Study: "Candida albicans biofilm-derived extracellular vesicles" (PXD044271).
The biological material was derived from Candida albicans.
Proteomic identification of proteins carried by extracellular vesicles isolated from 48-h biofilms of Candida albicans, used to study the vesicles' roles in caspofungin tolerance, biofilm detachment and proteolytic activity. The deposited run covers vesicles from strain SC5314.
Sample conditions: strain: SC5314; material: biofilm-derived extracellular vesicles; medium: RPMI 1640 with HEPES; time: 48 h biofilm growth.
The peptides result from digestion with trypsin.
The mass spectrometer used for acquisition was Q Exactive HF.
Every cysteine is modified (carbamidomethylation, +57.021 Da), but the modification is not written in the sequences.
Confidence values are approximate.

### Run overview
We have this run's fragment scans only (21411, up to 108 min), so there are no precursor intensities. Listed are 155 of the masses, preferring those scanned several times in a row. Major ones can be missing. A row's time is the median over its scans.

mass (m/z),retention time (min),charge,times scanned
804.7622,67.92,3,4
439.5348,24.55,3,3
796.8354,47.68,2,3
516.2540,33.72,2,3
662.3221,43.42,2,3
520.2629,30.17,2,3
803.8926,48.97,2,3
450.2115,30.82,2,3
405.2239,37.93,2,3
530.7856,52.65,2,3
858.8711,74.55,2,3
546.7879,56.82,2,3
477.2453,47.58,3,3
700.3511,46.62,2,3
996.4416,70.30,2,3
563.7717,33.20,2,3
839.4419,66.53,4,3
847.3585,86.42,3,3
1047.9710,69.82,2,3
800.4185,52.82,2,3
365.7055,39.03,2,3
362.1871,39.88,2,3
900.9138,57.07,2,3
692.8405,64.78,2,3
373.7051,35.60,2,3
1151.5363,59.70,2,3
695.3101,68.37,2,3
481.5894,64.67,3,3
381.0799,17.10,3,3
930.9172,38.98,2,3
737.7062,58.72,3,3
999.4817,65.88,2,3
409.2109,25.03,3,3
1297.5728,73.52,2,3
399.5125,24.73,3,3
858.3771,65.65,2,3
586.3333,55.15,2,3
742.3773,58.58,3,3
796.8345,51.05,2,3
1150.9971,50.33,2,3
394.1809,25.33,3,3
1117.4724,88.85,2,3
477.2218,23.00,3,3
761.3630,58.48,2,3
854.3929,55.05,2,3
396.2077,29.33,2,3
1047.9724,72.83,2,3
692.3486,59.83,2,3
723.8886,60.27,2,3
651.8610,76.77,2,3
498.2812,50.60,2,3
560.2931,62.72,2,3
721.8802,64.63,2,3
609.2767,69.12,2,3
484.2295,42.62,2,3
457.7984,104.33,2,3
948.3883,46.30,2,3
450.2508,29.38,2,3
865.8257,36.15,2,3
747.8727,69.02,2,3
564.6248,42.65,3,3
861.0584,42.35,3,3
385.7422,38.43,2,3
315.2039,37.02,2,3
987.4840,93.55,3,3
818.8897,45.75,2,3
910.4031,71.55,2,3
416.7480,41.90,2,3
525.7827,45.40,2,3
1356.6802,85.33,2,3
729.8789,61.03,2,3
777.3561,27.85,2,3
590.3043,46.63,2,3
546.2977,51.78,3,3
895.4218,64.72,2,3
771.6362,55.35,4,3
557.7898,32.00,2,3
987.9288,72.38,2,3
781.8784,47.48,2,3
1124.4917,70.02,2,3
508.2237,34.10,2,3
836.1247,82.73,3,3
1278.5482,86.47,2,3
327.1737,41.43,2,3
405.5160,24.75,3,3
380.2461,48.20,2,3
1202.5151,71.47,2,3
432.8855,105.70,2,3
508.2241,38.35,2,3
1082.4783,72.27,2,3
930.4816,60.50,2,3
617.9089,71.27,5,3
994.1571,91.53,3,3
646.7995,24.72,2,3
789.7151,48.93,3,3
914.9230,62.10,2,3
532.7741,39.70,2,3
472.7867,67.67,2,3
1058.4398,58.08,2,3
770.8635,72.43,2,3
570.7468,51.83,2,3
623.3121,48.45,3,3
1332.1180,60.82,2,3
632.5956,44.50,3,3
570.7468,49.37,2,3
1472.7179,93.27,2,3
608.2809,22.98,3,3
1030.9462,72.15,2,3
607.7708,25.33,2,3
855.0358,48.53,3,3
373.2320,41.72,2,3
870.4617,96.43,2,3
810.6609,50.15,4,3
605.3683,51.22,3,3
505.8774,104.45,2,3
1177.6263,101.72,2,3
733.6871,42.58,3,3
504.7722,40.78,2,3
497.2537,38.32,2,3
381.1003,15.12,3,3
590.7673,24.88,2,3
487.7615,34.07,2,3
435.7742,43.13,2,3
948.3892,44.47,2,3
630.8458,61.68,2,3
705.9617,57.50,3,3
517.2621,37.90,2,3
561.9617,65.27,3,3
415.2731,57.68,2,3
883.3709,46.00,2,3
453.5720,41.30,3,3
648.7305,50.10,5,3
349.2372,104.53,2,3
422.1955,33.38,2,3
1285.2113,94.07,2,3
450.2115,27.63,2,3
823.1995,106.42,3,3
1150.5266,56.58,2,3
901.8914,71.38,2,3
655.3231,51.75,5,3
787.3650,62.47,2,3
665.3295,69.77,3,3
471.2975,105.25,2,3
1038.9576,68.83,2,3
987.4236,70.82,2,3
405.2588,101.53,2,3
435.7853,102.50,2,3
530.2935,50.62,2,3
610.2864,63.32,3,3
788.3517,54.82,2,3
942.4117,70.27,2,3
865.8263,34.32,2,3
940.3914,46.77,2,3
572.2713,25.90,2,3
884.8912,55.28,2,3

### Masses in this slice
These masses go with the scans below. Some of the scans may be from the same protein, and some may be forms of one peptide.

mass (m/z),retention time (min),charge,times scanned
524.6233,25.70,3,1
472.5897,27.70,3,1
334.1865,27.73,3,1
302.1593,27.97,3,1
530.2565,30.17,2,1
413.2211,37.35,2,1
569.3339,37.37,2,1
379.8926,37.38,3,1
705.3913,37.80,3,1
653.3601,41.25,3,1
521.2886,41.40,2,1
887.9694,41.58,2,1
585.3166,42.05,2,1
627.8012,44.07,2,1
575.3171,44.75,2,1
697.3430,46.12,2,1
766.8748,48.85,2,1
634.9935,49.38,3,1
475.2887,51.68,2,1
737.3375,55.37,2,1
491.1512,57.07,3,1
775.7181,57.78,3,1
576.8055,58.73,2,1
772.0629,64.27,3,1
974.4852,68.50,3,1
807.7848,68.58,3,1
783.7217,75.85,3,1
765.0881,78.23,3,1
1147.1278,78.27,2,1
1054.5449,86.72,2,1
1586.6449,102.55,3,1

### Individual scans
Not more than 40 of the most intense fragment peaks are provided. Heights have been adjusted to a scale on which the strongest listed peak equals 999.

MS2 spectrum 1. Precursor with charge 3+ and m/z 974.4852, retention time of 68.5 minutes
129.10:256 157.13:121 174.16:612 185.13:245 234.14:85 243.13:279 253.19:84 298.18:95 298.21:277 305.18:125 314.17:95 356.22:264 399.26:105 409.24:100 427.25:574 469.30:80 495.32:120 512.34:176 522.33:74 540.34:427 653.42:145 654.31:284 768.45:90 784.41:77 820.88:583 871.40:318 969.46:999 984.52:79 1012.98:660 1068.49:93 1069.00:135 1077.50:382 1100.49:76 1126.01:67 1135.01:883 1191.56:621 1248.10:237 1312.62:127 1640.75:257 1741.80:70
Proposed sequence: ALLELLDESPVTPGETRPAYDGYEASK
Certainty: near certain, 99%
Protein: Lipid-binding protein (LSP1, Q59KV8)
Annotated peaks: y1-H2O (129.10); a2 (157.13); b2 (185.13); y2 (234.14); internal-LE (243.13); internal-PVT (298.18); b3 (298.21); y3 (305.18); internal-LLE (356.22); a4 (399.26); b4-H2O (409.24); b4 (427.25); internal-LLEL (469.30); a5 (512.34); b5-H2O (522.33); b5 (540.34); b6 (653.42); y6 (654.31); b7 (768.45); y15 2+ (820.88); y16 2+ (871.40); y18 2+ (969.46); b9 (984.52); y19 2+ (1012.98); y20-H2O 2+ (1068.49); y20-NH3 2+ (1069.00); y20 2+ (1077.50); y10 (1100.49); y21-H2O 2+ (1126.01); y21 2+ (1135.01); y22 2+ (1191.56); y23 2+ (1248.10); y24 2+ (1312.62); y15 (1640.75); y16 (1741.80)

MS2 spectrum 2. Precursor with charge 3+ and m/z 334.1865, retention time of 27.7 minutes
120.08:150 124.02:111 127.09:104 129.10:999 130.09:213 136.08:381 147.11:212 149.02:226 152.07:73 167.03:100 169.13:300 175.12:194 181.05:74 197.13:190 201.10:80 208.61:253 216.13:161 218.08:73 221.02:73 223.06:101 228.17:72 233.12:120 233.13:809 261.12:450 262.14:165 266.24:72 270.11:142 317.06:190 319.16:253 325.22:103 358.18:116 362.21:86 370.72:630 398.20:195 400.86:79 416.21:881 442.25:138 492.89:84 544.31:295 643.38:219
Proposed sequence: PYPVKPGDK
Certainty: near certain, 99%
Protein: Rho GDP-dissociation inhibitor (RDI1, Q5AND4)
Annotated peaks: y1-H2O (129.10); y1-NH3 (130.09); imm(Y) (136.08); y1 (147.11); internal-PV-CO (169.13); internal-PV (197.13); y4 2+ (208.61); internal-VK (228.17); a2 (233.13); b2 (261.12); y2 (262.14); internal-PGD (270.11); y3 (319.16); internal-PVK (325.22); b3 (358.18); y7 2+ (370.72); y4-H2O (398.20); y4 (416.21); y5 (544.31); y6 (643.38)

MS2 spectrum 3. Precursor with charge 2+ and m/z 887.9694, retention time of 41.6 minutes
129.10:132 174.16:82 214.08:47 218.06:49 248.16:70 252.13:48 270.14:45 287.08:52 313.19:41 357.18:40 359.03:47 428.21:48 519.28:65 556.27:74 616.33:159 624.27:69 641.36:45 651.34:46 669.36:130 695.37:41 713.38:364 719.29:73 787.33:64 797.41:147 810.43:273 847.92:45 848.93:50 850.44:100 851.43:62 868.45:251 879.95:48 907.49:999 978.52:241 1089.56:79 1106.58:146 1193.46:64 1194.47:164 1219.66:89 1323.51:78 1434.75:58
Proposed sequence: APTASQLQAPPPPPSSTK
Certainty: near certain, 99%
Protein: Lipid-binding protein (LSP1, Q59KV8)
Annotated peaks: y1-H2O (129.10); y2 (248.16); b3-H2O (252.13); b3 (270.14); internal-LQA (313.19); internal-PTAS (357.18); b5 (428.21); y5 (519.28); b6 (556.27); y6 (616.33); a7 (641.36); b7-H2O (651.34); b7 (669.36); y7-H2O (695.37); y7 (713.38); b8 (797.41); y8 (810.43); b9-H2O (850.44); b9-NH3 (851.43); b9 (868.45); y9 (907.49); y10 (978.52); y11-NH3 (1089.56); y11 (1106.58); y12 (1219.66); y14 (1434.75)

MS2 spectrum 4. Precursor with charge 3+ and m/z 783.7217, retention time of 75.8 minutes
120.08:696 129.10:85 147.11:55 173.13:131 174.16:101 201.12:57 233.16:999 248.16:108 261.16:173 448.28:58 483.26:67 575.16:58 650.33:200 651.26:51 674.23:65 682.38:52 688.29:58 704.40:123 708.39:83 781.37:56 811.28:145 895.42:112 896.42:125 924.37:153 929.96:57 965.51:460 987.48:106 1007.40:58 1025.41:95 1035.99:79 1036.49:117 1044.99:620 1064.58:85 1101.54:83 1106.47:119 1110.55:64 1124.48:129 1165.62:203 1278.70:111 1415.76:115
Proposed sequence: FIDDDDNVHLTVPWSFSITK
Certainty: near certain, 99%
Protein: Rho GDP-dissociation inhibitor (RDI1, Q5AND4)
Annotated peaks: imm(F) (120.08); y1-H2O (129.10); y1 (147.11); internal-TV-CO (173.13); internal-TV (201.12); a2 (233.16); y2 (248.16); b2 (261.16); y4 (448.28); y8 2+ (483.26); y6 (682.38); y12 2+ (708.39); y16 2+ (929.96); y8 (965.51); y17 2+ (987.48); y18-H2O 2+ (1035.99); y18-H2O 2+ isotope (1036.49); y18 2+ (1044.99); y9 (1064.58); y19 2+ (1101.54); y10 (1165.62); y11 (1278.70); y12 (1415.76)

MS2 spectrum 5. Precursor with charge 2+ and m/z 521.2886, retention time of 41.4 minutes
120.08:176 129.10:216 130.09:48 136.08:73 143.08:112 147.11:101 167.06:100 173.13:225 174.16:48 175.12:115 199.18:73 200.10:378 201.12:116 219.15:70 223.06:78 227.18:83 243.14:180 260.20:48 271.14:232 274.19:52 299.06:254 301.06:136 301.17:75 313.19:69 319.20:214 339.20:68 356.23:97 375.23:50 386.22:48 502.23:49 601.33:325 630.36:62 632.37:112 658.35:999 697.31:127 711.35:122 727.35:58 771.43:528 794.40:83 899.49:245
Proposed sequence: AAGALGPELSR
Certainty: near certain, 99%
Protein: Lipid-binding protein (LSP1, Q59KV8)
Annotated peaks: b2 (143.08); internal-LS-CO (173.13); y1 (175.12); b3 (200.10); internal-LS (201.12); a4 (243.14); b4 (271.14); y5 2+ (301.17); internal-AGAL (313.19); internal-ALGP (339.20); y3 (375.23); y7 2+ (386.22); y5 (601.33); y6 (658.35); y7 (771.43); y9 (899.49)

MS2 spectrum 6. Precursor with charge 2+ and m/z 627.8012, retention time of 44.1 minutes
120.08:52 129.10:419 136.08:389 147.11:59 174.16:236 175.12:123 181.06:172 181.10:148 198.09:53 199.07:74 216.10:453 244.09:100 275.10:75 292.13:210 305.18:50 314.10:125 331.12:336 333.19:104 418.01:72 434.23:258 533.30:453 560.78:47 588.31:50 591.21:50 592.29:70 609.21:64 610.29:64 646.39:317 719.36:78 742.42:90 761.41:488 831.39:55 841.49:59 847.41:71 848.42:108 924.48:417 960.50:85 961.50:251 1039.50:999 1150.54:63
Proposed sequence: SQDYDIVTGTR
Certainty: near certain, 99%
Protein: Dolichol-phosphate mannosyltransferase subunit 1 (DPM1, A0A1D8PEA2)
Annotated peaks: imm(Y) (136.08); y1 (175.12); b2-H2O (198.09); b2-NH3 (199.07); b2 (216.10); internal-QD (244.09); b3-NH3 (314.10); b3 (331.12); y3 (333.19); y4 (434.23); y5 (533.30); b5-H2O (591.21); b5 (609.21); y6 (646.39); y7 (761.41); y8 (924.48); y9 (1039.50); y10-NH3 (1150.54)

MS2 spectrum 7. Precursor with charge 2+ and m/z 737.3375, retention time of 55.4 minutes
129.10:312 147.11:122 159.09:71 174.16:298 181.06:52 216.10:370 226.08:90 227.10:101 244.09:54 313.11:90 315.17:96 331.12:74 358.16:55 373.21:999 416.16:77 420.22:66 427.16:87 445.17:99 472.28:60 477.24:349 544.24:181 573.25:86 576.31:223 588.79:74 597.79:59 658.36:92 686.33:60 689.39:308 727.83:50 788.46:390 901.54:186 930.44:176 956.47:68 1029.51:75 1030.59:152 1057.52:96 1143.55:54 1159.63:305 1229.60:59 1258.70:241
Proposed sequence: [Acetyl]-SNSNVDDDLVPEK
Certainty: near certain, 99%
Protein: Rho GDP-dissociation inhibitor (RDI1, Q5AND4)
Annotated peaks: y1-H2O (129.10); y1 (147.11); a2 (216.10); b2-H2O (226.08); b2 (244.09); b3-H2O (313.11); b3 (331.12); y3 (373.21); b4-H2O (427.16); b4 (445.17); y4 (472.28); b5 (544.24); y8 (930.44); y9 (1029.51); y10 (1143.55)
Probable second peptide in the scan: SQVEEIVLVGGSTR (2+), giving b3 (315.17); y4 (420.22); y5 (477.24); b5 (573.25); y6 (576.31); b6 (686.33); y7 (689.39); y8 (788.46); y9 (901.54); y10 (1030.59); y11 (1159.63); y12 (1258.70)

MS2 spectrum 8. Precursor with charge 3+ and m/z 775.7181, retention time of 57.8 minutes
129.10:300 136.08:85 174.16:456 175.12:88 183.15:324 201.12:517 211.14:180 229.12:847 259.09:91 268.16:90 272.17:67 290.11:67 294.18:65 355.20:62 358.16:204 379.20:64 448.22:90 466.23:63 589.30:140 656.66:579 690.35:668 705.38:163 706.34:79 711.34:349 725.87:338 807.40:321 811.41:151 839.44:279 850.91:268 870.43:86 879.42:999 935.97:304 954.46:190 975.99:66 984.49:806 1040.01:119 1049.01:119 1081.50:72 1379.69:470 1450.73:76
Proposed sequence: VEEPLGSYAPNTIDKPFYER
Certainty: near certain, 99%
Protein: Rho GDP-dissociation inhibitor (RDI1, Q5AND4)
Annotated peaks: imm(Y) (136.08); y1 (175.12); internal-PL-CO (183.15); a2 (201.12); internal-PL (211.14); b2 (229.12); internal-EE (259.09); internal-PLG (268.16); internal-PLGS (355.20); b3 (358.16); internal-PLGSYA (589.30); y17 3+ (656.66); y11 2+ (690.35); y5 (711.34); y12 2+ (725.87); y13 2+ (807.40); y6 (839.44); y14 2+ (850.91); y15-H2O 2+ (870.43); y15 2+ (879.42); y16 2+ (935.97); y7 (954.46); y17-NH3 2+ (975.99); y17 2+ (984.49); y18-H2O 2+ (1040.01); y18 2+ (1049.01); y11 (1379.69); y12 (1450.73)

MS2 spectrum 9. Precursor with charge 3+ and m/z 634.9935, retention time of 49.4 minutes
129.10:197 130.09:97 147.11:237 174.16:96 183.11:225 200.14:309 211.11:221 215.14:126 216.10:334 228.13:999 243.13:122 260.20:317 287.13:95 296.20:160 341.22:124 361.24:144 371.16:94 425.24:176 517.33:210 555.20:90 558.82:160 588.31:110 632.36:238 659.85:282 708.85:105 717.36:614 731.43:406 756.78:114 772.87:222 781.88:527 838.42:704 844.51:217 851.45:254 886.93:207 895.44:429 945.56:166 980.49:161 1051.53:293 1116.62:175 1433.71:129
Proposed sequence: INLEDSDGNTIVDKEIK
Certainty: near certain, 99%
Protein: Rho GDP-dissociation inhibitor (RDI1, Q5AND4)
Annotated peaks: y1-H2O (129.10); y1-NH3 (130.09); y1 (147.11); a2 (200.14); b2-NH3 (211.11); internal-TI (215.14); internal-NT (216.10); b2 (228.13); internal-LE (243.13); y2 (260.20); b3 (341.22); y4 (517.33); y10 2+ (558.82); y5 (632.36); y12 2+ (659.85); y13-NH3 2+ (708.85); y13 2+ (717.36); y6 (731.43); y14-H2O 2+ (772.87); y14 2+ (781.88); y15 2+ (838.42); y7 (844.51); y16-NH3 2+ (886.93); y16 2+ (895.44); y8 (945.56); y10 (1116.62); y13 (1433.71)

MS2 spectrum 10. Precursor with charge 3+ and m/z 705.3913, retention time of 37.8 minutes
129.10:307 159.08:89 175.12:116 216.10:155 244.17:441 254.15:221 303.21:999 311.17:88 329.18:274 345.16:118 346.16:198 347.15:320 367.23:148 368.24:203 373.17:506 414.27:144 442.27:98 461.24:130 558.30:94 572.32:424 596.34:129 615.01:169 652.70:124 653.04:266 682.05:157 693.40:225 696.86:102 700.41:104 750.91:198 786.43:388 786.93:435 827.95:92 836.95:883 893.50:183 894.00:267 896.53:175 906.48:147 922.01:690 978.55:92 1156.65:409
Proposed sequence: ASLGLTADTKPYPVKPGDKR
Certainty: near certain, 99%
Protein: Rho GDP-dissociation inhibitor (RDI1, Q5AND4)
Annotated peaks: b2 (159.08); y1 (175.12); a3 (244.17); b3-H2O (254.15); y2 (303.21); b4-H2O (311.17); b4 (329.18); a5 (414.27); b5 (442.27); y5 (572.32); b7-H2O (596.34); y17 3+ (615.01); y18 3+ (652.70); y18 3+ isotope (653.04); y12 2+ (693.40); y6 (700.41); y13 2+ (750.91); y14 2+ (786.43); y14 2+ isotope (786.93); y15-H2O 2+ (827.95); y15 2+ (836.95); y16 2+ (893.50); y16 2+ isotope (894.00); y8 (896.53); b18 2+ (906.48); y17 2+ (922.01); y18 2+ (978.55); y10 (1156.65)

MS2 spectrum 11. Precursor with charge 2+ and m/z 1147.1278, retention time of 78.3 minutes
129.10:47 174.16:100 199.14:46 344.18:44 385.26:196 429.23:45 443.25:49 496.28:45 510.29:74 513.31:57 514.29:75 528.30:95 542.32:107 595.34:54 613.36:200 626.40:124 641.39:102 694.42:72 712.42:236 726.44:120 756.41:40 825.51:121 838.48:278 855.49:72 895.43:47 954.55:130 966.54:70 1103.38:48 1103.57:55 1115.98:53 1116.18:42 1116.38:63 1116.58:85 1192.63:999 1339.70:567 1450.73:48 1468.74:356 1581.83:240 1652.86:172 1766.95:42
Proposed sequence: VVVTELALEFPEQPDLQPIR
Certainty: near certain, 99%
Protein: Rho GDP-dissociation inhibitor (RDI1, Q5AND4)
Annotated peaks: b2 (199.14); internal-TEL (344.18); y3 (385.26); internal-VVTE (429.23); internal-VTEL (443.25); b5-H2O (510.29); y4 (513.31); b5 (528.30); y5 (626.40); b6 (641.39); b7-H2O (694.42); b7 (712.42); b8 (825.51); y7 (838.48); b9 (954.55); y8 (966.54); y10 (1192.63); y11 (1339.70); y12-H2O (1450.73); y12 (1468.74); y13 (1581.83); y14 (1652.86)

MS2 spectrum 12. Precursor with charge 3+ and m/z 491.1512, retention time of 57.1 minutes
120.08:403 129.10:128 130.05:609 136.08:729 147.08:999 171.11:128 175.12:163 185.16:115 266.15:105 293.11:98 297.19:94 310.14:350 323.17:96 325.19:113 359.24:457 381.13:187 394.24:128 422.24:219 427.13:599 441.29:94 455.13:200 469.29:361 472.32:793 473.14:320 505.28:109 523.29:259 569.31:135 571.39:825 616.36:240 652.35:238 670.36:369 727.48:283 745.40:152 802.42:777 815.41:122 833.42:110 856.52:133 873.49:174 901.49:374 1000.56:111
Proposed sequence: no peptide assigned

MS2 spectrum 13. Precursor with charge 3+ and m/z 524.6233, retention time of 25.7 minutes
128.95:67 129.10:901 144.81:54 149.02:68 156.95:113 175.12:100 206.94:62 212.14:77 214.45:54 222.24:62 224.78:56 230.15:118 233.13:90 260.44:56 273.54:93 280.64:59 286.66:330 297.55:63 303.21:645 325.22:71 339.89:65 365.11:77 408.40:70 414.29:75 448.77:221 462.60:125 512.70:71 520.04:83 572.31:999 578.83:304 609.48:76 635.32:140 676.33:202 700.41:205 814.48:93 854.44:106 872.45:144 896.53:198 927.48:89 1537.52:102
Relative to scan 10, the neutral mass is about 542.30 Da lighter. Shared peaks include that scan's y1, y2, y5, y6 and y8. Shifted by that mass, divided by the ion's charge: scan 10's b18 2+ to 635.32 (b12 2+ here).
Proposed sequence: ADTKPYPVKPGDKR
Certainty: very likely, 90%
Protein: Rho GDP-dissociation inhibitor (RDI1, Q5AND4)
Annotated peaks: y1 (175.12); internal-TK-H2O (212.14); internal-TK (230.15); y5 2+ (286.66); y2 (303.21); internal-PVK (325.22); y8 2+ (448.77); y12 3+ (462.60); y5 (572.31); y10 2+ (578.83); b12 2+ (635.32); b6 (676.33); y6 (700.41); b8-H2O (854.44); b8 (872.45); y8 (896.53)

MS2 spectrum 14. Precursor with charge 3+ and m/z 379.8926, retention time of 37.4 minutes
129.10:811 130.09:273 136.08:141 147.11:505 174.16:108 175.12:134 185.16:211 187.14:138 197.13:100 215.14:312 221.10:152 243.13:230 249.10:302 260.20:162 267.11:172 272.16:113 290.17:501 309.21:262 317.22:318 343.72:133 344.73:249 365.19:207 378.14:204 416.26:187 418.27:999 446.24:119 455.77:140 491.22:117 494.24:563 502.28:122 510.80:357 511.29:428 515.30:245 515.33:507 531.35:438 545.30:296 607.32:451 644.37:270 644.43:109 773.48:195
Proposed sequence: VQHEIITGLK
Certainty: near certain, 99%
Protein: Rho GDP-dissociation inhibitor (RDI1, Q5AND4)
Annotated peaks: y1-H2O (129.10); y1-NH3 (130.09); y1 (147.11); internal-IT-CO (187.14); internal-IT-H2O (197.13); internal-IT (215.14); internal-EI (243.13); internal-HE-H2O (249.10); y2 (260.20); internal-HE (267.11); internal-ITG (272.16); y3 (317.22); b3 (365.19); y4 (418.27); y8 2+ (455.77); b4 (494.24); y9-H2O 2+ (510.80); y9-NH3 2+ (511.29); y5 (531.35); b5 (607.32); y6 (644.43); y7 (773.48)

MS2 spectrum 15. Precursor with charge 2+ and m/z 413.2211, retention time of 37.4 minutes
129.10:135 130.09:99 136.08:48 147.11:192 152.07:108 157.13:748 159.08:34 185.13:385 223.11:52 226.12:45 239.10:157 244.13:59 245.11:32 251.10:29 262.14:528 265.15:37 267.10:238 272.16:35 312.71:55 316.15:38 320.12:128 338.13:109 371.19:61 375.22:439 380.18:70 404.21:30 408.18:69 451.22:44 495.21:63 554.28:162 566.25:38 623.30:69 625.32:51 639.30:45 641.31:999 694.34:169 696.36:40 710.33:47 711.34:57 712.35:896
Proposed sequence: LSSYDLK
Certainty: very likely, 85%
Protein: Uncharacterized protein (CAALFM_CR08440WA, Q5A350)
Annotated peaks: y1-H2O (129.10); y1-NH3 (130.09); imm(Y) (136.08); y1 (147.11); internal-SSY-H2O (320.12); internal-SSY (338.13); y3 (375.22); precursor-H2O 2+ (404.21); b4 (451.22); b5 (566.25); y5 (625.32); y6-H2O (694.34); y6 (712.35)

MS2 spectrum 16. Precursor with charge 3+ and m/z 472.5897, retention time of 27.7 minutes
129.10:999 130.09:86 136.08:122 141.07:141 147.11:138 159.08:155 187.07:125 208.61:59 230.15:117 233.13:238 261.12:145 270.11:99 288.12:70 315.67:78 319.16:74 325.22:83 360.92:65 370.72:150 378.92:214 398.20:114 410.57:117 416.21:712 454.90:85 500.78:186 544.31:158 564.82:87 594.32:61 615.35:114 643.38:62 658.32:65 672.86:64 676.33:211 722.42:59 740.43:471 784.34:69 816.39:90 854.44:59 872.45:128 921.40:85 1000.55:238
Compared with scan 13, the neutral mass is about 156.10 Da lighter. Shared peaks include that scan's b6 and b8. Moved by the same mass, divided by the ion's charge: that scan's y2 to 147.11 (y1 here), y6 to 544.31 (y5 here), y8 to 740.43 (y7 here), y8 2+ to 370.72 (y7 2+ here), y12 3+ to 410.57 (y11 3+ here).
Proposed sequence: ADTKPYPVKPGDK
Certainty: near certain, 99%
Protein: Rho GDP-dissociation inhibitor (RDI1, Q5AND4)
Annotated peaks: y1-H2O (129.10); y1-NH3 (130.09); imm(Y) (136.08); y1 (147.11); a2 (159.08); b2 (187.07); b4 2+ (208.61); internal-TK (230.15); internal-PY-CO (233.13); internal-PY (261.12); b3-H2O (270.11); b3 (288.12); y3 (319.16); internal-PVK (325.22); y7 2+ (370.72); b4-H2O (398.20); y11 3+ (410.57); b4 (416.21); b9 2+ (500.78); y5 (544.31); y10 2+ (564.82); internal-PVKPGD (594.32); y11 2+ (615.35); y6 (643.38); b6-H2O (658.32); y12 2+ (672.86); b6 (676.33); y7-H2O (722.42); y7 (740.43); b8-H2O (854.44); b8 (872.45); b9 (1000.55)

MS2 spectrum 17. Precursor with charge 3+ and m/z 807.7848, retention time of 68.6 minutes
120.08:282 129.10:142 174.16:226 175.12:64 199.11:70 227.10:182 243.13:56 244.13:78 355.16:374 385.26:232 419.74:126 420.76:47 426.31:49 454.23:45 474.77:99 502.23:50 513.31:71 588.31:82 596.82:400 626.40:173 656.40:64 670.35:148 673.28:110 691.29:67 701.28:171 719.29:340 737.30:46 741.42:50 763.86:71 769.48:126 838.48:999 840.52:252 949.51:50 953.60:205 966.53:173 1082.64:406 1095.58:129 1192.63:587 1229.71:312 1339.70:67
Relative to scan 11, the neutral mass is about 128.09 Da heavier. The peaks in common include that scan's y3, y4, y5, y7, y8, y10 and y11. Moved by the same mass: that scan's b5 to 656.40 (b6 here), b6 to 769.48 (b7 here), b7 to 840.52 (b8 here), b8 to 953.60 (b9 here), b9 to 1082.64 (b10 here).
Proposed sequence: KVVVTELALEFPEQPDLQPIR
Certainty: near certain, 99%
Protein: Rho GDP-dissociation inhibitor (RDI1, Q5AND4)
Annotated peaks: imm(F) (120.08); y1 (175.12); internal-PE-CO (199.11); internal-PE (227.10); internal-EL (243.13); internal-PEQ (355.16); y3 (385.26); y7 2+ (419.74); b8 2+ (420.76); b4 (426.31); internal-QPDL (454.23); y8-H2O 2+ (474.77); internal-FPEQ (502.23); y4 (513.31); y10-NH3 2+ (588.31); y10 2+ (596.82); y5 (626.40); b6 (656.40); y11 2+ (670.35); y6 (741.42); b7 (769.48); y7 (838.48); b8 (840.52); y8-NH3 (949.51); b9 (953.60); y8 (966.53); b10 (1082.64); y9 (1095.58); y10 (1192.63); b11 (1229.71); y11 (1339.70)

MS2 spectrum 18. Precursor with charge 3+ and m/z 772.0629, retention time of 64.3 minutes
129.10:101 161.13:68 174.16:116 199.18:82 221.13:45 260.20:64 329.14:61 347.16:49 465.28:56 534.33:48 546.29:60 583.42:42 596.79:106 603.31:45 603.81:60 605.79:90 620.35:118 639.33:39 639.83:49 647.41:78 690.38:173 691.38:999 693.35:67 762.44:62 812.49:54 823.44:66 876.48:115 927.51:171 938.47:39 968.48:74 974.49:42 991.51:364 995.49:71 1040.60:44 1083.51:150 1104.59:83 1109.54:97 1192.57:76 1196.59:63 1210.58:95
Proposed sequence: no peptide assigned

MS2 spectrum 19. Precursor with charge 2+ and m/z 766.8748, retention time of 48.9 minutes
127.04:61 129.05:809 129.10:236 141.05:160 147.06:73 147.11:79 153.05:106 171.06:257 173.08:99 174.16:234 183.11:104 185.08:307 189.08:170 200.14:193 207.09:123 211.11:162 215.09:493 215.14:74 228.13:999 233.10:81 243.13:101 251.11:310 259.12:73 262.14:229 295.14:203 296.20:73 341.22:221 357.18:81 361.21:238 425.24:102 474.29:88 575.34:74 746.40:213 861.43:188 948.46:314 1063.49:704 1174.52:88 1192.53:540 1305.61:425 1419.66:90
Compared with scan 9, this peptide measures about 370.22 Da lighter. Shared peaks include scan 9's b2, b3 and y1. Shifted by that mass: that scan's y5 to 262.14 (y2 here), y6 to 361.21 (y3 here), y7 to 474.29 (y4 here), y8 to 575.34 (y5 here), y10 to 746.40 (y7 here).
Proposed sequence: INLEDSDGNTIVDK
Certainty: near certain, 99%
Protein: Rho GDP-dissociation inhibitor (RDI1, Q5AND4)
Annotated peaks: y1-H2O (129.10); y1 (147.11); a2 (200.14); b2-NH3 (211.11); internal-TI (215.14); b2 (228.13); internal-LE (243.13); y2 (262.14); b3 (341.22); internal-NLE (357.18); y3 (361.21); y4 (474.29); y5 (575.34); y7 (746.40); y8 (861.43); y9 (948.46); y10 (1063.49); y11-H2O (1174.52); y11 (1192.53); y12 (1305.61); y13 (1419.66)

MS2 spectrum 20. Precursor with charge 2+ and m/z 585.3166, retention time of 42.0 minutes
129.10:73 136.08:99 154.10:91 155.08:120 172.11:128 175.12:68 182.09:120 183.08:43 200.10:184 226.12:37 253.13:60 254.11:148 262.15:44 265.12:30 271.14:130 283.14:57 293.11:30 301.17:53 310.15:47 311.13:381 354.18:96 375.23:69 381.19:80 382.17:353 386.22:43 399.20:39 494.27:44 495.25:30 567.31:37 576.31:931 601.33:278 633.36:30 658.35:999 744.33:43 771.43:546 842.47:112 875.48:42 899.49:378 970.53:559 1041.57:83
Compared with scan 5, this peptide measures about 128.06 Da heavier. The peaks in common include that scan's y1, y3, y5, y6, y7, y7 2+ and y9. Moved by the same mass: scan 5's b2 to 271.14 (b3 here), b4 to 399.20 (b5 here).
Proposed sequence: QAAGALGPELSR
Certainty: near certain, 99%
Protein: Lipid-binding protein (LSP1, Q59KV8)
Annotated peaks: internal-GP (155.08); a2 (172.11); y1 (175.12); b2-H2O (182.09); b2-NH3 (183.08); b2 (200.10); b3-H2O (253.13); b3-NH3 (254.11); y2 (262.15); b3 (271.14); b4-H2O (310.15); b4-NH3 (311.13); y3 (375.23); b5-H2O (381.19); b5-NH3 (382.17); y7 2+ (386.22); b5 (399.20); b6-H2O (494.27); b6-NH3 (495.25); precursor-H2O 2+ (576.31); y5 (601.33); y6 (658.35); y7 (771.43); y8 (842.47); y9 (899.49); y10 (970.53); y11 (1041.57)

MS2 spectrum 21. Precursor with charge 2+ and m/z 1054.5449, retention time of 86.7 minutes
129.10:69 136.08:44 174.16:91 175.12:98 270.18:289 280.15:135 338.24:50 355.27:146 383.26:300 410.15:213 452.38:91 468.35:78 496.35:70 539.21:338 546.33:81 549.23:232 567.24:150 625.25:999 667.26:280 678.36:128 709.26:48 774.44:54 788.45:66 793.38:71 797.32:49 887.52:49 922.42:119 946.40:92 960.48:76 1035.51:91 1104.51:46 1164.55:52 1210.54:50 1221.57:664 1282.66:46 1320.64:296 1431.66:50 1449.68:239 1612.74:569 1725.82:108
Proposed sequence: LGVLIYEVGELEDQFIDR
Certainty: near certain, 99%
Protein: Lipid-binding protein (LSP1, Q59KV8)
Annotated peaks: imm(Y) (136.08); y1 (175.12); b3 (270.18); a4 (355.27); b4 (383.26); a5 (468.35); b5 (496.35); y5 (678.36); b7 (788.45); y6 (793.38); b8 (887.52); y7 (922.42); y16-H2O 2+ (960.48); y8 (1035.51); y9 (1164.55); y10 (1221.57); y11 (1320.64); y12-H2O (1431.66); y12 (1449.68); y13 (1612.74); y14 (1725.82)

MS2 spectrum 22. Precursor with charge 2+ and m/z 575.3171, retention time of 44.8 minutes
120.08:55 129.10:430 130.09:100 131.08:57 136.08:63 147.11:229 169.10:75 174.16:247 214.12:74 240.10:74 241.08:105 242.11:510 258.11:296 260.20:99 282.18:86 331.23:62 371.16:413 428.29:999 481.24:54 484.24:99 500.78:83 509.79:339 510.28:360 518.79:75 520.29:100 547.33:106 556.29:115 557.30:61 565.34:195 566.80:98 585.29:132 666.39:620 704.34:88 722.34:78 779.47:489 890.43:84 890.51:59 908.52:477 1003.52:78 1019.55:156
Proposed sequence: [Acetyl]-AQELTHPAIK
Certainty: near certain, 99%
Protein: Spermidine synthase (SPE3, Q59Z50)
Annotated peaks: y1-H2O (129.10); y1-NH3 (130.09); y1 (147.11); internal-PA (169.10); a2 (214.12); internal-QE-H2O (240.10); b2 (242.11); internal-QE (258.11); y2 (260.20); internal-PAI (282.18); y3 (331.23); b3 (371.16); y4 (428.29); internal-ELTH (481.24); b4 (484.24); y9-H2O 2+ (509.79); y9-NH3 2+ (510.28); y9 2+ (518.79); y5 (565.34); precursor-NH3 2+ (566.80); b5 (585.29); y6 (666.39); b6-H2O (704.34); b6 (722.34); y7 (779.47); b8 (890.43); y8-H2O (890.51); y8 (908.52); b9 (1003.52); y9-NH3 (1019.55)

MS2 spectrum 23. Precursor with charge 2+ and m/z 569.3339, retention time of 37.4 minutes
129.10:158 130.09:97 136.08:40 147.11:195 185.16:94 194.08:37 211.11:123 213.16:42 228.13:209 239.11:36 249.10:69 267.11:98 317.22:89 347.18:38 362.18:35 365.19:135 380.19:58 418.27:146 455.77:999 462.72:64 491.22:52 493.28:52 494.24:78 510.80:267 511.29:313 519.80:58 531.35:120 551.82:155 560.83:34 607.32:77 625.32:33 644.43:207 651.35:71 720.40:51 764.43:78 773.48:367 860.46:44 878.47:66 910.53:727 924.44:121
Same neutral mass as scan 14, at another charge and at about the same time. Shared peaks include that scan's b5, y1, y3, y4, y5, y6, y7 and y8 2+.
Proposed sequence: VQHEIITGLK
Certainty: near certain, 99%
Protein: Rho GDP-dissociation inhibitor (RDI1, Q5AND4)
Annotated peaks: y1-H2O (129.10); y1-NH3 (130.09); y1 (147.11); b2-NH3 (211.11); b2 (228.13); internal-HE-CO (239.11); internal-HE-H2O (249.10); internal-HE (267.11); y3 (317.22); b3-H2O (347.18); internal-HEI-H2O (362.18); b3 (365.19); internal-HEI (380.19); y4 (418.27); y8 2+ (455.77); internal-HEII (493.28); b4 (494.24); y9-H2O 2+ (510.80); y9-NH3 2+ (511.29); y9 2+ (519.80); y5 (531.35); b5 (607.32); y6 (644.43); b6 (720.40); y7 (773.48); b8-H2O (860.46); b8 (878.47); y8 (910.53)

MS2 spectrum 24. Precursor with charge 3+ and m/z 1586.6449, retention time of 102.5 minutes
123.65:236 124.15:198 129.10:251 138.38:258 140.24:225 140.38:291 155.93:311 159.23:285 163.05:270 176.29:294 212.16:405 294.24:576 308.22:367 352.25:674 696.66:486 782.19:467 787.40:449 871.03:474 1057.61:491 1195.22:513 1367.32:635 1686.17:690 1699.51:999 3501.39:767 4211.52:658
Proposed sequence: unknown

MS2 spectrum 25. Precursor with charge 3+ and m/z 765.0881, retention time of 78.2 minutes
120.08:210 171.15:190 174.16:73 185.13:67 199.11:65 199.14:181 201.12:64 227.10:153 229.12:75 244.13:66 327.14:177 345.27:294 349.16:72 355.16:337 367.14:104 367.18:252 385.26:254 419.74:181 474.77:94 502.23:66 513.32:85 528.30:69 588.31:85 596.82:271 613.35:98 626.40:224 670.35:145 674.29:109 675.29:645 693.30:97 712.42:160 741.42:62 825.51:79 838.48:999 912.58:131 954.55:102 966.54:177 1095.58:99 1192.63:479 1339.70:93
Same neutral mass as scan 11, in a different charge state and at about the same time. Shared peaks include that scan's b9, y3, y4, y5, y7, y8, y10 and y11.
Proposed sequence: VVVTELALEFPEQPDLQPIR
Certainty: near certain, 99%
Protein: Rho GDP-dissociation inhibitor (RDI1, Q5AND4)
Annotated peaks: imm(F) (120.08); a2 (171.15); internal-LA (185.13); internal-PE-CO (199.11); b2 (199.14); internal-VT (201.12); internal-PE (227.10); internal-DL (229.12); internal-PEQ (355.16); y3 (385.26); y7 2+ (419.74); y8-H2O 2+ (474.77); internal-FPEQ (502.23); y4 (513.32); b5 (528.30); y10-NH3 2+ (588.31); y10 2+ (596.82); y5 (626.40); y11 2+ (670.35); b7 (712.42); y6 (741.42); b8 (825.51); y7 (838.48); b9 (954.55); y8 (966.54); y9 (1095.58); y10 (1192.63); y11 (1339.70)

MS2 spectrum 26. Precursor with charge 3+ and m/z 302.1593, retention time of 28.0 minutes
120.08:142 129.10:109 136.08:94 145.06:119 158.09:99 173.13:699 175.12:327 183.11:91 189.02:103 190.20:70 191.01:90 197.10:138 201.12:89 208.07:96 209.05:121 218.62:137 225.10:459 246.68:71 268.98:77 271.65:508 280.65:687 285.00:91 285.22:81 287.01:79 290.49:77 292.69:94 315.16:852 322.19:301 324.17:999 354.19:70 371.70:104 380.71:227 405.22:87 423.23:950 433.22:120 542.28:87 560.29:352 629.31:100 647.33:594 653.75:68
Proposed sequence: GSISHTFR
Certainty: near certain, 99%
Protein: Lipid-binding protein (LSP1, Q59KV8)
Annotated peaks: imm(F) (120.08); b2 (145.06); y1-NH3 (158.09); internal-SI-CO (173.13); y1 (175.12); internal-SI-H2O (183.11); internal-SH-CO (197.10); internal-SI (201.12); internal-SH (225.10); y4-H2O 2+ (271.65); y4 2+ (280.65); y5-H2O 2+ (315.16); y2 (322.19); y5 2+ (324.17); y6-H2O 2+ (371.70); y6 2+ (380.71); y3-H2O (405.22); y3 (423.23); y4-H2O (542.28); y4 (560.29); y5-H2O (629.31); y5 (647.33)

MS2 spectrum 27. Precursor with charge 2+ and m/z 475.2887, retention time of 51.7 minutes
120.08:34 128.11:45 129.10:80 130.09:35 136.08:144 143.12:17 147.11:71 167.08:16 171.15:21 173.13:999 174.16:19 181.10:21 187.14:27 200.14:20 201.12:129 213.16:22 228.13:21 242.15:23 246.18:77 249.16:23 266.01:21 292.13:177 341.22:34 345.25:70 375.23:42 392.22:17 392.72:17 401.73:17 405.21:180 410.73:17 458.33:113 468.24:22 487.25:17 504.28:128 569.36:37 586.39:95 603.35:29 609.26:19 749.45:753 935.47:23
Proposed sequence: SIYQLVVK
Certainty: near certain, 99%
Protein: Rho GDP-dissociation inhibitor (RDI1, Q5AND4)
Annotated peaks: y1-H2O (129.10); y1-NH3 (130.09); imm(Y) (136.08); y1 (147.11); a2 (173.13); b2 (201.12); internal-LV (213.16); internal-QL (242.15); y2 (246.18); internal-YQ (292.13); internal-QLV (341.22); y3 (345.25); y6 2+ (375.23); internal-IYQ (405.21); y4 (458.33); internal-YQLV (504.28); y5-NH3 (569.36); y5 (586.39); y6 (749.45)

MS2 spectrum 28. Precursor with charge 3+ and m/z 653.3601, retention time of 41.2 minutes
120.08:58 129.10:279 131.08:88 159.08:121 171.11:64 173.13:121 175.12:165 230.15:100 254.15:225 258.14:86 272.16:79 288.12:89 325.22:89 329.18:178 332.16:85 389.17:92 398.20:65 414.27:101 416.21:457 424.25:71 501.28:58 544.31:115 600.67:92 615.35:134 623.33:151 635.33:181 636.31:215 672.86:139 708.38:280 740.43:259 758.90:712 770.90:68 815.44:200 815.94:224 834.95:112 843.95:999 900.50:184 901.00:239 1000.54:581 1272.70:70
Relative to scan 10, the neutral mass is about 156.09 Da lighter. Shared peaks include scan 10's b2 and b4. Shifted by that mass, divided by the ion's charge: that scan's y5 to 416.21 (y4 here), y6 to 544.31 (y5 here), y8 to 740.43 (y7 here), y10 to 1000.54 (y9 here), y12 2+ to 615.35 (y11 2+ here).
Proposed sequence: ASLGLTADTKPYPVKPGDK
Certainty: near certain, 99%
Protein: Rho GDP-dissociation inhibitor (RDI1, Q5AND4)
Annotated peaks: y1-H2O (129.10); a2 (131.08); b2 (159.08); internal-LG (171.11); internal-TK (230.15); b3-H2O (254.15); internal-SLG (258.14); b3 (272.16); internal-TAD (288.12); internal-PVK (325.22); b4 (329.18); internal-TADT (389.17); y4-H2O (398.20); y4 (416.21); b5-H2O (424.25); y5 (544.31); y17 3+ (600.67); y11 2+ (615.35); y12 2+ (672.86); y13 2+ (708.38); y7 (740.43); y14 2+ (758.90); y15 2+ (815.44); y15 2+ isotope (815.94); y16-H2O 2+ (834.95); y16 2+ (843.95); y17 2+ (900.50); y17 2+ isotope (901.00); y9 (1000.54)

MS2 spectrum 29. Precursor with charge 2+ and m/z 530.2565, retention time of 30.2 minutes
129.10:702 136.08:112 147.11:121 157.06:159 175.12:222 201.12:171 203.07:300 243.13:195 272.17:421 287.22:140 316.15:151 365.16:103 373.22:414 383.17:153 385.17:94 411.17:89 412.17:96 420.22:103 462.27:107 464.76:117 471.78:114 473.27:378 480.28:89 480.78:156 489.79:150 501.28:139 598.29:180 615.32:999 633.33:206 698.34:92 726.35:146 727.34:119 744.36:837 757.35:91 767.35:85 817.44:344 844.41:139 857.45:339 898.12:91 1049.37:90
Proposed sequence: SDLENQTPR
Certainty: near certain, 99%
Protein: Stress response RCI peptide (CAALFM_C208700CA, A0A1D8PI74)
Annotated peaks: y1 (175.12); b2 (203.07); internal-LE (243.13); y2 (272.17); b3 (316.15); y3 (373.22); y7-H2O 2+ (420.22); y4 (501.28); y5-NH3 (598.29); y5 (615.32); y6-H2O (726.35); y6-NH3 (727.34); y6 (744.36); y7 (857.45)

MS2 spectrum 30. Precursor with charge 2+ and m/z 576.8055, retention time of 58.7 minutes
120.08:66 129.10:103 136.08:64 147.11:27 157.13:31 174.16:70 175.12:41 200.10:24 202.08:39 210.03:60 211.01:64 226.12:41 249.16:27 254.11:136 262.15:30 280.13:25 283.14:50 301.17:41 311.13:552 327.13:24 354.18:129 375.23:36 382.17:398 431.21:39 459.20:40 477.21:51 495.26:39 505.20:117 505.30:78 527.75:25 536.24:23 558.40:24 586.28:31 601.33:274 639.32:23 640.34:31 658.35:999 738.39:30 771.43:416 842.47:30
Against scan 20, the neutral mass is about 17.02 Da lighter. Recurring here: that scan's y1, y2, y3, y5, y6, y7 and y8. Shifted by that mass: that scan's b3 to 254.11, b5 to 382.17.
Proposed sequence: [Gln->pyro-Glu]-QAAGALGPELSR
Certainty: near certain, 99%
Protein: Lipid-binding protein (LSP1, Q59KV8)
Annotated peaks: y1 (175.12); internal-AAG (200.10); a3 (226.12); b3 (254.11); y2 (262.15); a4 (283.14); b4 (311.13); a5 (354.18); y3 (375.23); b5 (382.17); b6 (495.26); y5 (601.33); y6-H2O (640.34); y6 (658.35); y7 (771.43); y8 (842.47)

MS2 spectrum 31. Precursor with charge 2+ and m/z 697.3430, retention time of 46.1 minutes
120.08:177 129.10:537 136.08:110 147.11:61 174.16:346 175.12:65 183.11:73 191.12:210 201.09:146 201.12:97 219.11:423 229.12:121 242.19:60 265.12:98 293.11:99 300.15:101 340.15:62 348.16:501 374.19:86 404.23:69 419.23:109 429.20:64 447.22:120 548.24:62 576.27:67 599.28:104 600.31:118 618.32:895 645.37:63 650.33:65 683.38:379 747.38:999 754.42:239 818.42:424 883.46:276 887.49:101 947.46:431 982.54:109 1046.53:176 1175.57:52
Proposed sequence: FAEVEAPSGM[Oxidation]IAR
Certainty: near certain, 99%
Protein: Rho GDP-dissociation inhibitor (RDI1, Q5AND4)
Annotated peaks: imm(F) (120.08); y1 (175.12); a2 (191.12); internal-AE (201.09); internal-EV-CO (201.12); b2 (219.11); internal-EV (229.12); internal-AEV (300.15); b3 (348.16); y7 2+ (374.19); a4 (419.23); internal-AEVE (429.20); b4 (447.22); b5 (576.27); y6 (650.33); y7-CH4SO (683.38); y7 (747.38); y8-CH4SO (754.42); y8 (818.42); y9-CH4SO (883.46); y9 (947.46); y10-CH4SO (982.54); y10 (1046.53); y11 (1175.57)

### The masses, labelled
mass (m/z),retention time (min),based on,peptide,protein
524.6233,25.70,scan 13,ADTKPYPVKPGDKR,RDI1
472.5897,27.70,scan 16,ADTKPYPVKPGDK,RDI1
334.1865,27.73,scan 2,PYPVKPGDK,RDI1
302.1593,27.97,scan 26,GSISHTFR,LSP1
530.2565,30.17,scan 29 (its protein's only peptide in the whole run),SDLENQTPR,Stress response RCI peptide (A0A1D8PI74) (rests on one peptide)
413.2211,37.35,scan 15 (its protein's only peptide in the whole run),LSSYDLK,Uncharacterized protein (Q5A350) (rests on one peptide)
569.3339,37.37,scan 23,VQHEIITGLK,RDI1
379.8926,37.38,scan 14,VQHEIITGLK,RDI1
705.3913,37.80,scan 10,ASLGLTADTKPYPVKPGDKR,RDI1
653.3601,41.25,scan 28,ASLGLTADTKPYPVKPGDK,RDI1
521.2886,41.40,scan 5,AAGALGPELSR,LSP1
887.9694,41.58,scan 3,APTASQLQAPPPPPSSTK,LSP1
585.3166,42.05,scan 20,QAAGALGPELSR,LSP1
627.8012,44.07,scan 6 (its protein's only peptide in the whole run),SQDYDIVTGTR,DPM1 (rests on one peptide)
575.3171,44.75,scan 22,[Acetyl]-AQELTHPAIK,SPE3
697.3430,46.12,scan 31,FAEVEAPSGM[Oxidation]IAR,RDI1
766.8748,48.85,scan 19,INLEDSDGNTIVDK,RDI1
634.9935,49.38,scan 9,INLEDSDGNTIVDKEIK,RDI1
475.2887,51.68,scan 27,SIYQLVVK,RDI1
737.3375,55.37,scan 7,[Acetyl]-SNSNVDDDLVPEK,RDI1
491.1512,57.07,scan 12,unassigned,-
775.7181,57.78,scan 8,VEEPLGSYAPNTIDKPFYER,RDI1
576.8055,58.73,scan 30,[Gln->pyro-Glu]-QAAGALGPELSR,LSP1
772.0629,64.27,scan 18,unassigned,-
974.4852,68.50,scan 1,ALLELLDESPVTPGETRPAYDGYEASK,LSP1
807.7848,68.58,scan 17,KVVVTELALEFPEQPDLQPIR,RDI1
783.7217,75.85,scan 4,FIDDDDNVHLTVPWSFSITK,RDI1
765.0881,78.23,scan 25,VVVTELALEFPEQPDLQPIR,RDI1
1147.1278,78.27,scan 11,VVVTELALEFPEQPDLQPIR,RDI1
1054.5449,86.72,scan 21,LGVLIYEVGELEDQFIDR,LSP1
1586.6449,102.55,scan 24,unassigned,-

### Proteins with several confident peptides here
- Scans 1, 3, 5, 20, 21, 26 and 30: 6 peptides of Lipid-binding protein (LSP1, Q59KV8). These scans cover residues 12-29, 36-43, 45-56, 104-121 and 222-248 of its 317 residues.
- Scans 2, 4, 7, 8, 9, 10, 11, 13, 14, 16, 17, 19, 23, 25, 27, 28 and 31: 15 peptides of Rho GDP-dissociation inhibitor (RDI1, Q5AND4). These scans cover residues 2-14, 44-101, 108-115, 118-127, 142-161, 163-175 and 184-203 of its 203 residues.